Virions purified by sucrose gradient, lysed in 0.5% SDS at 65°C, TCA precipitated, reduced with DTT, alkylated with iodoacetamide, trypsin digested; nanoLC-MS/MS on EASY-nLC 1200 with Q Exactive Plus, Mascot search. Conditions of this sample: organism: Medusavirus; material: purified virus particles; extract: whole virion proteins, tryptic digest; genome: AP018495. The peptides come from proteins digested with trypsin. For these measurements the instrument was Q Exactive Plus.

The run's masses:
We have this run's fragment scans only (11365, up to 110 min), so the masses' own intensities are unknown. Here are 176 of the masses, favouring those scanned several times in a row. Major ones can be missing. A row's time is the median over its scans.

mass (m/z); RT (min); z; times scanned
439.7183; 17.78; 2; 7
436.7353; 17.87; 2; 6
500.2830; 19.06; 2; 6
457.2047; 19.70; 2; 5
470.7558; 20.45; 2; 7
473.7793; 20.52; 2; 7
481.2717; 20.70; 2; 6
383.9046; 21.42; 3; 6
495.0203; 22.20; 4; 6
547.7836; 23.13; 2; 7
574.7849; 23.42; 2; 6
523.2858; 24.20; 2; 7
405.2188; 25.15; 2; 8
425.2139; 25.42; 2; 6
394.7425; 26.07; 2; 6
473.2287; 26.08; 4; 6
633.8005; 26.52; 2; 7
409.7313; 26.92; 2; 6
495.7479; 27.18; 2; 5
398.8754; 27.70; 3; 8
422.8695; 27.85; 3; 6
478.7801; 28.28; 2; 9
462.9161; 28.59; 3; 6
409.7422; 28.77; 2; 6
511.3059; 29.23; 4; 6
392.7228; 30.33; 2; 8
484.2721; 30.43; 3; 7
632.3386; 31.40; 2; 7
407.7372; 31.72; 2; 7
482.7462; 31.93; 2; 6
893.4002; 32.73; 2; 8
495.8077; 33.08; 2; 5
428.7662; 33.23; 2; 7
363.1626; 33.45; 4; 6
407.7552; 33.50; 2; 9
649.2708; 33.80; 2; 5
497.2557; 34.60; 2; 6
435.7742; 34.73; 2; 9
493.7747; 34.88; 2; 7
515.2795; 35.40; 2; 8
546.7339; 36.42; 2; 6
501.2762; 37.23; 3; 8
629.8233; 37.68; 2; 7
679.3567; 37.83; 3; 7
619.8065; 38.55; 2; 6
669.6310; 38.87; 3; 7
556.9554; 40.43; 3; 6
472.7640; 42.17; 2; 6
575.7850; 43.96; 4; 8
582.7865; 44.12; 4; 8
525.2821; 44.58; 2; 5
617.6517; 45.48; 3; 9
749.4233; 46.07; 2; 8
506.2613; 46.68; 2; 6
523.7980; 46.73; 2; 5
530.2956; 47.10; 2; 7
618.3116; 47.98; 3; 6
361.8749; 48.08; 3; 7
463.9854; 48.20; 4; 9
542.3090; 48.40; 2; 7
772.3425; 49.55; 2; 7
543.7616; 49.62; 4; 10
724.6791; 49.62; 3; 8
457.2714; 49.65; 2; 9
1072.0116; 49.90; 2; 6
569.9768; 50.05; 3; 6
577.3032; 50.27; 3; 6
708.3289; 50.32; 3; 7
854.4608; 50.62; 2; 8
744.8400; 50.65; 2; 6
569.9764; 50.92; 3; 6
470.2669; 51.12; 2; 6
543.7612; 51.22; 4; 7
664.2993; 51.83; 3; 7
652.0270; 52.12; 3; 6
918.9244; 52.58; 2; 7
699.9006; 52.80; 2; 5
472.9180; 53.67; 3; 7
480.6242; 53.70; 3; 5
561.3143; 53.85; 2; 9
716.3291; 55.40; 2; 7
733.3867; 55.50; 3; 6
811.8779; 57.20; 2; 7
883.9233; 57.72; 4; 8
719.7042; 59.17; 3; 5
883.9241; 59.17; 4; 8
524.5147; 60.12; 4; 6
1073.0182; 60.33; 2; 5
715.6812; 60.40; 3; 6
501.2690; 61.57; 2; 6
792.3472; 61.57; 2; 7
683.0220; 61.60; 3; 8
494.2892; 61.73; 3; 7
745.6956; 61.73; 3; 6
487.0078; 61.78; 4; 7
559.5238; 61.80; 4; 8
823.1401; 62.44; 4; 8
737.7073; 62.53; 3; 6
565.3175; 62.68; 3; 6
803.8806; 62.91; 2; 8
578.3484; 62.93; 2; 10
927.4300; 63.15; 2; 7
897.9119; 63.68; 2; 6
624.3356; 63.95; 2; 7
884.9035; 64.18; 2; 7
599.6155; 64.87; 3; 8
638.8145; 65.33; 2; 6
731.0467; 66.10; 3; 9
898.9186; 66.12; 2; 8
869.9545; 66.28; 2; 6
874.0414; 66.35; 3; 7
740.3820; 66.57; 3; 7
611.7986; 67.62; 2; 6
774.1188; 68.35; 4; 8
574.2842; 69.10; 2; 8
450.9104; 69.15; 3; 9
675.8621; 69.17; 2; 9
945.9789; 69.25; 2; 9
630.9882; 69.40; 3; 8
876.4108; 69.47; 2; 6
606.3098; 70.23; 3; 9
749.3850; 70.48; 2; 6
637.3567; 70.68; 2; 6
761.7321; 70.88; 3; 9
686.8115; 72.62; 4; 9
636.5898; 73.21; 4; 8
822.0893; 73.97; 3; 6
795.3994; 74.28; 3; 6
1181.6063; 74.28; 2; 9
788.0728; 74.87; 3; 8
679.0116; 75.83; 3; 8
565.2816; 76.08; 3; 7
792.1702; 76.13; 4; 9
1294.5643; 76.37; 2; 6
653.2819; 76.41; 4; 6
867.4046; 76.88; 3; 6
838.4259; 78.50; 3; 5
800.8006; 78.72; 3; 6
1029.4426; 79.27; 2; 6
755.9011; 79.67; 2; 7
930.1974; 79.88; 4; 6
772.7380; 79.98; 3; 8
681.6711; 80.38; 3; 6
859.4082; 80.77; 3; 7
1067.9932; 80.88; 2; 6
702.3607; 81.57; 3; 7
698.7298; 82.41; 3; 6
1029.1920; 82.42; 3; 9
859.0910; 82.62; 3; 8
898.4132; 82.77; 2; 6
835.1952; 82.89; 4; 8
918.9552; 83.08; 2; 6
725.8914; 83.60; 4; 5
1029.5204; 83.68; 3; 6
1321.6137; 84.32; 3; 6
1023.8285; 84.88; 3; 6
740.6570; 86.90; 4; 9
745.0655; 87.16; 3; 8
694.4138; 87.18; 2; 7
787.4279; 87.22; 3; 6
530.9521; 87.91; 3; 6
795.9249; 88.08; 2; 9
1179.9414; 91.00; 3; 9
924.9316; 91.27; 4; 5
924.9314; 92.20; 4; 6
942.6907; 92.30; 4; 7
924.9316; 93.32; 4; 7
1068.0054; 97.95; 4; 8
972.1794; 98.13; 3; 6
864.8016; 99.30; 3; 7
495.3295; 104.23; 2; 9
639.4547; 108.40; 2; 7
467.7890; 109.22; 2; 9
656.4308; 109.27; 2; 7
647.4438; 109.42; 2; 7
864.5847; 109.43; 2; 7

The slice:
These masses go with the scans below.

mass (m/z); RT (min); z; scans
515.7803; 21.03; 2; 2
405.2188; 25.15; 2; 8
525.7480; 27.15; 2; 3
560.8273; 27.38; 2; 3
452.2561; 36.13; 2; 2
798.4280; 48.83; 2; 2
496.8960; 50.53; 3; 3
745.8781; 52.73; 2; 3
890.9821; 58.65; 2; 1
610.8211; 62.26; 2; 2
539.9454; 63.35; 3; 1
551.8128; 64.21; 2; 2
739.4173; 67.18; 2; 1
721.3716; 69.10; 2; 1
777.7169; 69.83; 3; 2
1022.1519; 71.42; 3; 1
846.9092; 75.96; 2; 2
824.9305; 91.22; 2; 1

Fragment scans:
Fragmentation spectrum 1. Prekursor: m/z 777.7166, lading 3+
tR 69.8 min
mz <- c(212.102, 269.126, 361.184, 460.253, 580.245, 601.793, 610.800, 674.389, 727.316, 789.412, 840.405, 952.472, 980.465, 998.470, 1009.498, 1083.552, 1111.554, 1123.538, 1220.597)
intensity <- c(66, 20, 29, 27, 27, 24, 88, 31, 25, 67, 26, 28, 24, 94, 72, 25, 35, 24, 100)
Peak labels: internal PN = 212.102; internal PNG = 269.126; y3 = 361.184; y4 = 460.253; b6 = 580.245; y11-H2O 2+ = 601.793; y11 2+ = 610.800; y6 = 674.389; b7 = 727.316; y7 = 789.412; b8 = 840.405; y8 = 952.472; b10-H2O = 980.465; b10 = 998.470; y9 = 1009.498; b11 = 1111.554; y10 = 1123.538; y11 = 1220.597
Suggested sequence: AANAHDFITGLPNGYDTLVGER
Certainty: 0.99

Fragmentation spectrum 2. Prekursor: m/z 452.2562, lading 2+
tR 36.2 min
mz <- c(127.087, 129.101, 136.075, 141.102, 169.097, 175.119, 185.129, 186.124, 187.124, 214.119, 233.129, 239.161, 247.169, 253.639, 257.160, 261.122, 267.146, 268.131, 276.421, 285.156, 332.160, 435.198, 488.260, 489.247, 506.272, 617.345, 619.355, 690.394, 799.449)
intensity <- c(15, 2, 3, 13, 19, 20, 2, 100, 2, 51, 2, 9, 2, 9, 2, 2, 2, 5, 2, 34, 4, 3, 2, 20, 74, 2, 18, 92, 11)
Peak labels: imm. Y = 136.075; y1 = 175.119; internal AI = 185.129; a2 = 186.124; b2 = 214.119; internal PY-CO = 233.129; y4 2+ = 253.639; a3 = 257.160; internal PY = 261.122; b3-H2O = 267.146; b3-NH3 = 268.131; b3 = 285.156; internal PYA = 332.160; y4-H2O = 488.260; y4-NH3 = 489.247; y4 = 506.272; y5 = 619.355; y6 = 690.394
Suggested sequence: NVAIPYAR
Certainty: 0.70

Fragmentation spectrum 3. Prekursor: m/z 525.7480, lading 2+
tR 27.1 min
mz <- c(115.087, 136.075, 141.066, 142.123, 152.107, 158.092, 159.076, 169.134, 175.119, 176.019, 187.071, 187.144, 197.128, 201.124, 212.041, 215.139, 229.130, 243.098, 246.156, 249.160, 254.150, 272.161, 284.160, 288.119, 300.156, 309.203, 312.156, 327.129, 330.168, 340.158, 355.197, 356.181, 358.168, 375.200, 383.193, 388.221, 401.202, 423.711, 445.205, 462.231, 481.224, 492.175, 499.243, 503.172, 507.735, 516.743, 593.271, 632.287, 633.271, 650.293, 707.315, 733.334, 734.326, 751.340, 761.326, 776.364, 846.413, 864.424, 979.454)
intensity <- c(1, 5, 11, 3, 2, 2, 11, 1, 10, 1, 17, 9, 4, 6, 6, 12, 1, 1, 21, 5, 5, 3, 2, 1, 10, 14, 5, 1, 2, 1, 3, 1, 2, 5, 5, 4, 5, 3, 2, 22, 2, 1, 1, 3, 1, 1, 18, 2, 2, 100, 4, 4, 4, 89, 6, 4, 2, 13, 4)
Peak labels: y1-NH3 = 158.092; a2 = 159.076; y1 = 175.119; b2 = 187.071; internal LT-CO = 187.144; internal LT-H2O = 197.128; internal LT = 215.139; y2-NH3 = 229.130; y2 = 246.156; a3 = 272.161; internal SEA = 288.119; b3 = 300.156; internal DLT-H2O = 312.156; internal DLT = 330.168; y3 = 375.200; b4-H2O = 383.193; b4 = 401.202; y8-H2O 2+ = 423.711; y4-NH3 = 445.205; y4 = 462.231; y9-H2O 2+ = 481.224; parent-H2O 2+ = 516.743; y5 = 593.271; y6-H2O = 632.287; y6-NH3 = 633.271; y6 = 650.293; y7-H2O = 733.334; y7 = 751.340; y8-H2O = 846.413; y8 = 864.424; y9 = 979.454
Suggested sequence: ADLTGMSEAR
Certainty: 0.99

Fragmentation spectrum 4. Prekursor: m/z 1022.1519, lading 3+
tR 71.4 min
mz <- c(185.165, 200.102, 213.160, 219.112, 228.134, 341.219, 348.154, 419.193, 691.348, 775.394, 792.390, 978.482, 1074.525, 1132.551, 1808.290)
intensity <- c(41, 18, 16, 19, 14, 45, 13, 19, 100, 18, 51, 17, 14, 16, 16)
Peak labels: a2 = 185.165; internal QA = 200.102; b2 = 213.160; internal AF = 219.112; internal VQ = 228.134; b3 = 341.219; y7 = 691.348; y8 = 792.390; y9 = 978.482; y10-H2O = 1074.525
Suggested sequence: LVQAFQYVDEHGEVC(cam)PVNWTPGSATMK via the M+1 peak
Certainty: 0.60

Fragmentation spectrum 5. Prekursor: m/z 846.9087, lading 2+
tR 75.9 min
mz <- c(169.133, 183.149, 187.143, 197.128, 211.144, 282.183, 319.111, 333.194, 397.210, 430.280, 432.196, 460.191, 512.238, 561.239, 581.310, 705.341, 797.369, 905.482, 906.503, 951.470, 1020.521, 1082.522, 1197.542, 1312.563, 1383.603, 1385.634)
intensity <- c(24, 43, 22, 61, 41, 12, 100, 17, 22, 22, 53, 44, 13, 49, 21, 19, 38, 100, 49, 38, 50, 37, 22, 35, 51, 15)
Peak labels: a2 = 169.133; b2 = 197.128; internal PLA = 282.183; internal PLAD = 397.210; y4 = 430.280; internal PLADD = 512.238; y6 = 705.341; y14 2+ = 797.369; y8 = 951.470; y9 = 1082.522; y10 = 1197.542; y11 = 1312.563; y12 = 1383.603
Suggested sequence: VPLADDMFVC(cam)DALAR
Certainty: 0.99

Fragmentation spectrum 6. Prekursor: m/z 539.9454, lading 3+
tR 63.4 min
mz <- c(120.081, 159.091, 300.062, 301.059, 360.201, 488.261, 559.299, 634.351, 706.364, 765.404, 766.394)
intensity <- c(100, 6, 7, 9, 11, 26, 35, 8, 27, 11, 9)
Peak labels: imm. F = 120.081; y3 = 360.201; y4 = 488.261; y5 = 559.299; b6 = 634.351; y6 = 706.364; b7 = 765.404
Suggested sequence: KALSAYMFFAQANR
Certainty: 0.90

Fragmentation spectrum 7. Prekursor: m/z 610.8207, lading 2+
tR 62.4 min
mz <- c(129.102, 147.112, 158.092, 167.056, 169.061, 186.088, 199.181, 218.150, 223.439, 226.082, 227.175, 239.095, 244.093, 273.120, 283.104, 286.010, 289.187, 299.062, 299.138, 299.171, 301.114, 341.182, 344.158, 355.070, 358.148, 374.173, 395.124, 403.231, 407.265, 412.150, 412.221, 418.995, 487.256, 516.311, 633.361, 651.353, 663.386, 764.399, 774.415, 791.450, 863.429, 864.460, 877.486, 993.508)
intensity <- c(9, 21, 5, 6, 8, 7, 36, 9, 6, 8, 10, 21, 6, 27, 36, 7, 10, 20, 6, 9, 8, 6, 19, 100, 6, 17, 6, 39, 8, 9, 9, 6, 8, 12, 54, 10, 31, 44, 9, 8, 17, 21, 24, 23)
Peak labels: y1-H2O = 129.102; y1 = 147.112; b3 = 273.120; internal NAI = 299.171; b4 = 344.158; internal PEF = 374.173; y3 = 407.265; internal PEFL = 487.256; y5 = 633.361; y6 = 764.399; y7 = 877.486
Suggested sequence: ASNAIMPEFLK
Certainty: 0.99

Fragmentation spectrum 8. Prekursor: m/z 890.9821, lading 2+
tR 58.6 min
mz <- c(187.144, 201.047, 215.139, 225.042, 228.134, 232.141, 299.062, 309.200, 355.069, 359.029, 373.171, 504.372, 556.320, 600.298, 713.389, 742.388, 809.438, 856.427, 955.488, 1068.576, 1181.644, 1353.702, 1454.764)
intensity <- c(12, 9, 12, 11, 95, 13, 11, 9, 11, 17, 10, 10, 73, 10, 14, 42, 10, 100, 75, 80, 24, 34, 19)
Peak labels: b2 = 228.134; y2 = 232.141; internal VTGD = 373.171; y5 = 556.320; b6 = 600.298; b7 = 713.389; y7 = 742.388; b8-NH3 = 809.438; y8 = 856.427; y9 = 955.488; y10 = 1068.576; y11 = 1181.644; y13 = 1353.702; y14 = 1454.764
Suggested sequence: LNVTGDILVNGEPVQGR
Certainty: 0.99

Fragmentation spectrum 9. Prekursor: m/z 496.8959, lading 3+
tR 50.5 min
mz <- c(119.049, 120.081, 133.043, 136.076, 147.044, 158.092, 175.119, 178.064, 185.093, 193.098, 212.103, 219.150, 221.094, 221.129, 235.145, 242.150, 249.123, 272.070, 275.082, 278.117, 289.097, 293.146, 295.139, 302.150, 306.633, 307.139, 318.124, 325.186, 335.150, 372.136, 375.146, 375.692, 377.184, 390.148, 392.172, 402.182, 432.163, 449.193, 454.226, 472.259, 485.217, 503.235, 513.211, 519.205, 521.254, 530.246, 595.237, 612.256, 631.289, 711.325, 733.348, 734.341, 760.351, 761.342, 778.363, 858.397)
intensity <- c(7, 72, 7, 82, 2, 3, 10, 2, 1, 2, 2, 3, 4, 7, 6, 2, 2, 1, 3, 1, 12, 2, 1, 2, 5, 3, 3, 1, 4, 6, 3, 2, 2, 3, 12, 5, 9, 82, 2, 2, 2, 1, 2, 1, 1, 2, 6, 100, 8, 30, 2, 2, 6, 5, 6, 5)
Peak labels: imm. F = 120.081; imm. C(cam) = 133.043; imm. Y = 136.076; y1-NH3 = 158.092; y1 = 175.119; internal YG-CO = 193.098; internal YG = 221.094; internal TF-CO = 221.129; b3 = 242.150; internal TF = 249.123; internal GGC(cam) = 275.082; internal C(cam)Q = 289.097; y5 2+ = 306.633; y2-NH3 = 318.124; y2 = 335.150; internal C(cam)QT-H2O = 372.136; y3-NH3 = 375.146; internal QTF = 377.184; internal C(cam)QT = 390.148; y3 = 392.172; b4 = 402.182; y4-NH3 = 432.163; y4 = 449.193; b5-NH3 = 513.211; b5 = 530.246; y5-NH3 = 595.237; y5 = 612.256; b6 = 631.289; y6 = 711.325; b7-H2O = 760.351; b7 = 778.363; y7 = 858.397
Suggested sequence: AGLC(cam)QTFVYGGC(cam)R
Certainty: 0.99

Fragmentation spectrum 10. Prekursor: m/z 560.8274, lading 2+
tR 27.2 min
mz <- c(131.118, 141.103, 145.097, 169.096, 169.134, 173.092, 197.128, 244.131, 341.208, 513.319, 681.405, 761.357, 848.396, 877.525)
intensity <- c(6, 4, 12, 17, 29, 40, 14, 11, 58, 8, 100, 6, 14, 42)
Peak labels: internal AP-CO = 141.103; a2 = 145.097; internal AP = 169.096; internal PV-CO = 169.134; b2 = 173.092; internal PV = 197.128; b3 = 244.131; y7 2+ = 341.208; y5 = 513.319; y7 = 681.405; y9 = 877.525
Suggested sequence: TAAPVPAAAPVR
Certainty: 0.90

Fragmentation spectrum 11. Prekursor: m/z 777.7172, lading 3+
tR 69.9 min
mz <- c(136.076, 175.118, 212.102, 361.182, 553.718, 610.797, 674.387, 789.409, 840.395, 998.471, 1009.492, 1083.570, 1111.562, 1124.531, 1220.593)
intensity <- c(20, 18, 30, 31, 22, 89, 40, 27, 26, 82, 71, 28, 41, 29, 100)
The same precursor as scan 1 and at about the same time. Shared peaks include that scan's b10, b11, y3, y6, y7, y9, y11 and y11 2+.
Peak labels: imm. Y = 136.076; y1 = 175.118; internal PN = 212.102; y3 = 361.182; y11 2+ = 610.797; y6 = 674.387; y7 = 789.409; b8 = 840.395; b10 = 998.471; y9 = 1009.492; b11 = 1111.562; y11 = 1220.593
Suggested sequence: AANAHDFITGLPNGYDTLVGER
Certainty: 0.90

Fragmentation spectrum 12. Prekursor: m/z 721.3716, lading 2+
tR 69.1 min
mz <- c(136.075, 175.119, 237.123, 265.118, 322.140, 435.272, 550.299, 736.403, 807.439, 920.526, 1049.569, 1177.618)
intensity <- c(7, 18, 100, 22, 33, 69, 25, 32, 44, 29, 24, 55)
Peak labels: imm. Y = 136.075; y1 = 175.119; a2 = 237.123; b2 = 265.118; b3 = 322.140; y3 = 435.272; y4 = 550.299; y6 = 736.403; y7 = 807.439; y8 = 920.526; y9 = 1049.569; y11 = 1177.618
Suggested sequence: TYGAELASVDFLR
Certainty: 0.99

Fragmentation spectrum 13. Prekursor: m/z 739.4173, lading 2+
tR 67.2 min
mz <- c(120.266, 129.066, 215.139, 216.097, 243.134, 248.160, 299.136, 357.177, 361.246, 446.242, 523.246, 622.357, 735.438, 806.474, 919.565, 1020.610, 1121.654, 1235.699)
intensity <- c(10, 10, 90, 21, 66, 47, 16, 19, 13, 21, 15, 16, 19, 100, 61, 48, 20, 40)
Peak labels: a2 = 215.139; internal NT = 216.097; b2 = 243.134; y2 = 248.160; b3 = 357.177; y3 = 361.246; internal AINF = 446.242; y5 = 622.357; y6 = 735.438; y7 = 806.474; y8 = 919.565; y9 = 1020.610; y10 = 1121.654; y11 = 1235.699
Suggested sequence: IENTTIAINFITK
Certainty: 0.99

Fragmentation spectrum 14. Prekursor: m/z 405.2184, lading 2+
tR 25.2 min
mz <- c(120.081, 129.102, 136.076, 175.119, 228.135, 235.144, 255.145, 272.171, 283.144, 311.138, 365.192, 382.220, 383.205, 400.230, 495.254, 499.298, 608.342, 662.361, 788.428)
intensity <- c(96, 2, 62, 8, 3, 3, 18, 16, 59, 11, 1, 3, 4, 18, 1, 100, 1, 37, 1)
Peak labels: none made
Suggested sequence: no peptide assigned

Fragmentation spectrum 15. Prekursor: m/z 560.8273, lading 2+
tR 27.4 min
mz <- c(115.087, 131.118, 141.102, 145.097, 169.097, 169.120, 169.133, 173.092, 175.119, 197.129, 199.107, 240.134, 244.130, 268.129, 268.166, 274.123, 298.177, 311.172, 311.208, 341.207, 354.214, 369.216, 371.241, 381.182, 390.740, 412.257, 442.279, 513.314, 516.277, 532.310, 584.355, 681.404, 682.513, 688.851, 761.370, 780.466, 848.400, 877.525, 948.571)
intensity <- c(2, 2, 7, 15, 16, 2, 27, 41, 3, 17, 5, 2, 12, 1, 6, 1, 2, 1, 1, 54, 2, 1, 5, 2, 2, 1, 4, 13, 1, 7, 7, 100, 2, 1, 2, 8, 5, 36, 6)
Same precursor as scan 10 and at about the same time. Recurring here: scan 10's b2, b3, y5, y7, y7 2+ and y9.
Peak labels: internal AP-CO = 141.102; a2 = 145.097; internal AP = 169.097; internal PV-CO = 169.133; b2 = 173.092; y1 = 175.119; internal PV = 197.129; internal AAP = 240.134; b3 = 244.130; internal APV = 268.166; internal PAAA = 311.172; y7 2+ = 341.207; y3-NH3 = 354.214; y3 = 371.241; y8 2+ = 390.740; y4 = 442.279; y5 = 513.314; y6 = 584.355; y7 = 681.404; y8 = 780.466; y9 = 877.525; y10 = 948.571
Suggested sequence: TAAPVPAAAPVR
Certainty: 0.99

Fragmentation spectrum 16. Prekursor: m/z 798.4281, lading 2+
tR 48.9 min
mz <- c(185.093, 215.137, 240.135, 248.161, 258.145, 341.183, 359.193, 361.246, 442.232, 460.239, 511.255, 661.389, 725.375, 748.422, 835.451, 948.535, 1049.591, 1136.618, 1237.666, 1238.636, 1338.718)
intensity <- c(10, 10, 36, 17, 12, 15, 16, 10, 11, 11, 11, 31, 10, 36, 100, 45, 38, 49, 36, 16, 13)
Peak labels: internal LT = 215.137; b3-H2O = 240.135; y2 = 248.161; b3 = 258.145; b4-H2O = 341.183; b4 = 359.193; y3 = 361.246; b5-H2O = 442.232; b5 = 460.239; y7 = 661.389; y8 = 748.422; y9 = 835.451; y10 = 948.535; y11 = 1049.591; y12 = 1136.618; y13 = 1237.666; y14 = 1338.718
Suggested sequence: GSLTTSTLSSGTAALTK
Certainty: 0.99

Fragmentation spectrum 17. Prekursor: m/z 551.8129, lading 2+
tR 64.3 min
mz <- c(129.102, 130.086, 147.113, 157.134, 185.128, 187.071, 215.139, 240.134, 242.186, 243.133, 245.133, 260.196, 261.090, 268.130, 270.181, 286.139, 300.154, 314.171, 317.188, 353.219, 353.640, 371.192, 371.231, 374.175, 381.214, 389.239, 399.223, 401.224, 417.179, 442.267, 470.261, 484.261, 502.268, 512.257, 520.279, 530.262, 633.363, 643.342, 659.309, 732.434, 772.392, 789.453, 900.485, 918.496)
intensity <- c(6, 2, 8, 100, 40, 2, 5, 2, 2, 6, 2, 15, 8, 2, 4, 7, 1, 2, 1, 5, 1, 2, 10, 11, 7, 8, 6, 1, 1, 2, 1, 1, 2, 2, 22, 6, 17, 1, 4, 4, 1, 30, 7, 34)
Peak labels: y1-H2O = 129.102; y1-NH3 = 130.086; y1 = 147.113; a2 = 157.134; b2 = 185.128; internal EG = 187.071; internal LE-CO = 215.139; y2-H2O = 242.186; internal LE = 243.133; internal IM = 245.133; y2 = 260.196; internal ME = 261.090; internal EGV-H2O = 268.130; internal GVI = 270.181; internal EGV = 286.139; internal LEG = 300.154; b3 = 314.171; y5 2+ = 317.188; b4 = 371.192; y3-H2O = 371.231; internal IME = 374.175; y3 = 389.239; internal LEGV = 399.223; internal GVIM = 401.224; a5 = 442.267; b5 = 470.261; y4-H2O = 502.268; y4 = 520.279; y5 = 633.363; y6 = 732.434; y7 = 789.453; y8-H2O = 900.485; y8 = 918.496
Suggested sequence: ALEGVIMELK
Certainty: 0.99

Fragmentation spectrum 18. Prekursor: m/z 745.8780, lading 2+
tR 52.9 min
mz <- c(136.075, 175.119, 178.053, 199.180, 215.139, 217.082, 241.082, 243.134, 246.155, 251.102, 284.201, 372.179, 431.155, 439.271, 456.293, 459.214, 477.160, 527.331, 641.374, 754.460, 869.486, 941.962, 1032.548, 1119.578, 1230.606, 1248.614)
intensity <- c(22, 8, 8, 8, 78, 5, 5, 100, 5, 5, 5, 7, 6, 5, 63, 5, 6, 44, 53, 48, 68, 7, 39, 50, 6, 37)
Peak labels: imm. Y = 136.075; y1 = 175.119; a2 = 215.139; internal ES = 217.082; b2 = 243.134; y2 = 246.155; internal SY = 251.102; b3 = 372.179; y4-NH3 = 439.271; y4 = 456.293; b4 = 459.214; y5 = 527.331; y6 = 641.374; y7 = 754.460; y8 = 869.486; y9 = 1032.548; y10 = 1119.578; y11-H2O = 1230.606; y11 = 1248.614
Suggested sequence: LEESYDLNAPLAR
Certainty: 0.99

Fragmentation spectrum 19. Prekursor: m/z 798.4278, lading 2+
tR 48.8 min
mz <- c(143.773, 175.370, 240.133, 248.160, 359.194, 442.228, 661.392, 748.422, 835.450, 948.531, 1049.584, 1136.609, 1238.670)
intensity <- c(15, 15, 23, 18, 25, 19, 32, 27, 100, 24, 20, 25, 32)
Same precursor as scan 16 and at about the same time. Recurring here: scan 16's b4, y2, y7, y8, y9, y10, y11 and y12.
Peak labels: b3-H2O = 240.133; y2 = 248.160; b4 = 359.194; b5-H2O = 442.228; y7 = 661.392; y8 = 748.422; y9 = 835.450; y10 = 948.531; y11 = 1049.584; y12 = 1136.609
Suggested sequence: GSLTTSTLSSGTAALTK
Certainty: 0.99

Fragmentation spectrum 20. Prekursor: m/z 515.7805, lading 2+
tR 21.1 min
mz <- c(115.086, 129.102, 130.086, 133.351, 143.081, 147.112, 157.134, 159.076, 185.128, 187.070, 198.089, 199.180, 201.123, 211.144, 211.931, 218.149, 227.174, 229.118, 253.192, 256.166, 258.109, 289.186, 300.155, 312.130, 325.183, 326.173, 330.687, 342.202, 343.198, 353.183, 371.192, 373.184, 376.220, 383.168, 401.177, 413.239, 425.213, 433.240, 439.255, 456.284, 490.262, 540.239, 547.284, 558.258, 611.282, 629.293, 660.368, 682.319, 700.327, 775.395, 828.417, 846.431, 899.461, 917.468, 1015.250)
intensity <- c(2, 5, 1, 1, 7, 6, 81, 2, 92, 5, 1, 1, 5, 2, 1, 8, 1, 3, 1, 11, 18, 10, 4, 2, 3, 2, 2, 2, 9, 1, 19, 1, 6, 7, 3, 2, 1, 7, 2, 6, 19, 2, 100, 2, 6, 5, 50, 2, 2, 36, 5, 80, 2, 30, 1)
Peak labels: internal AA-CO = 115.086; y1-H2O = 129.102; y1-NH3 = 130.086; internal AA = 143.081; y1 = 147.112; a2 = 157.134; internal SA = 159.076; b2 = 185.128; internal AD = 187.070; y2-NH3 = 201.123; y2 = 218.149; internal DL = 229.118; b3 = 256.166; internal AAD = 258.109; y3 = 289.186; internal ADL = 300.155; y8 2+ = 330.687; a4 = 343.198; b4-H2O = 353.183; b4 = 371.192; y4 = 376.220; y5 = 433.240; y6 = 490.262; y7 = 547.284; y8 = 660.368; y9 = 775.395; y10-H2O = 828.417; y10 = 846.431; y11-H2O = 899.461; y11 = 917.468
Suggested sequence: LAADLGGGSAAK
Certainty: 0.99

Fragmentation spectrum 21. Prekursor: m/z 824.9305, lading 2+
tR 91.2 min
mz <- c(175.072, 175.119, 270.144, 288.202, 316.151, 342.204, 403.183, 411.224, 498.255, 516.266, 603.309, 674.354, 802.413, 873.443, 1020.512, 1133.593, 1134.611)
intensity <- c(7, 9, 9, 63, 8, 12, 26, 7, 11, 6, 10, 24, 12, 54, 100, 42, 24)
Peak labels: b2 = 175.072; y1 = 175.119; b3-H2O = 270.144; y2 = 288.202; internal SLD = 316.151; internal LDL = 342.204; b4 = 403.183; b5-H2O = 498.255; b5 = 516.266; y5 = 603.309; y6 = 674.354; y7 = 802.413; y8 = 873.443; y9 = 1020.512; y10 = 1133.593
Suggested sequence: SSLDLLFAQAAEDIR
Certainty: 0.99

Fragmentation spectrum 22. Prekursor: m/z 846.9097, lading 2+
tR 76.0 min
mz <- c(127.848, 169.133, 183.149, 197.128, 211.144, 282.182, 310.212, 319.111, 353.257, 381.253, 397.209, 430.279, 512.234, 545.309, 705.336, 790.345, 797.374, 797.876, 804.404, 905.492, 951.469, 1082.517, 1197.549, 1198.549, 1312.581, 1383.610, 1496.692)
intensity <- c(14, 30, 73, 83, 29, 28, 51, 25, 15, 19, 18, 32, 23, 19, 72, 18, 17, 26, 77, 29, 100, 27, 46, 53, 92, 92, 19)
Same precursor as scan 5 and at about the same time. Shared peaks include scan 5's y4, y6, y8, y9, y10, y11, y12 and y14 2+.
Peak labels: a2 = 169.133; internal PL-CO = 183.149; b2 = 197.128; internal PL = 211.144; internal PLA = 282.182; b3 = 310.212; a4 = 353.257; b4 = 381.253; internal PLAD = 397.209; y4 = 430.279; internal PLADD = 512.234; y5 = 545.309; y6 = 705.336; y14 2+ = 797.374; y14 2+ M+1 = 797.876; y7 = 804.404; y8 = 951.469; y9 = 1082.517; y10 = 1197.549; y10 M+1 = 1198.549; y11 = 1312.581; y12 = 1383.610; y13 = 1496.692
Suggested sequence: VPLADDMFVC(cam)DALAR
Certainty: 0.99

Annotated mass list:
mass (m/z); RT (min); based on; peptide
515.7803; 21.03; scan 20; LAADLGGGSAAK
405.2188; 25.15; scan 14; not assigned
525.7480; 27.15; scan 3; ADLTGMSEAR
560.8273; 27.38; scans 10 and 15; TAAPVPAAAPVR
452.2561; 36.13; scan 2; NVAIPYAR (uncertain)
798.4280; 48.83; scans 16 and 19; GSLTTSTLSSGTAALTK
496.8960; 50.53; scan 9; AGLC(cam)QTFVYGGC(cam)R
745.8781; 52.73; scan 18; LEESYDLNAPLAR
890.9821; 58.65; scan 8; LNVTGDILVNGEPVQGR
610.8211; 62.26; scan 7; ASNAIMPEFLK
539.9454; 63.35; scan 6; KALSAYMFFAQANR
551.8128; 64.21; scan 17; ALEGVIMELK
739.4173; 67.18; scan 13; IENTTIAINFITK
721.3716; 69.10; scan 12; TYGAELASVDFLR
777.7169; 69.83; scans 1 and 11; AANAHDFITGLPNGYDTLVGER
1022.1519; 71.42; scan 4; LVQAFQYVDEHGEVC(cam)PVNWTPGSATMK via the M+1 peak (uncertain)
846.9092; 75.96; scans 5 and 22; VPLADDMFVC(cam)DALAR
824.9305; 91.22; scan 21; SSLDLLFAQAAEDIR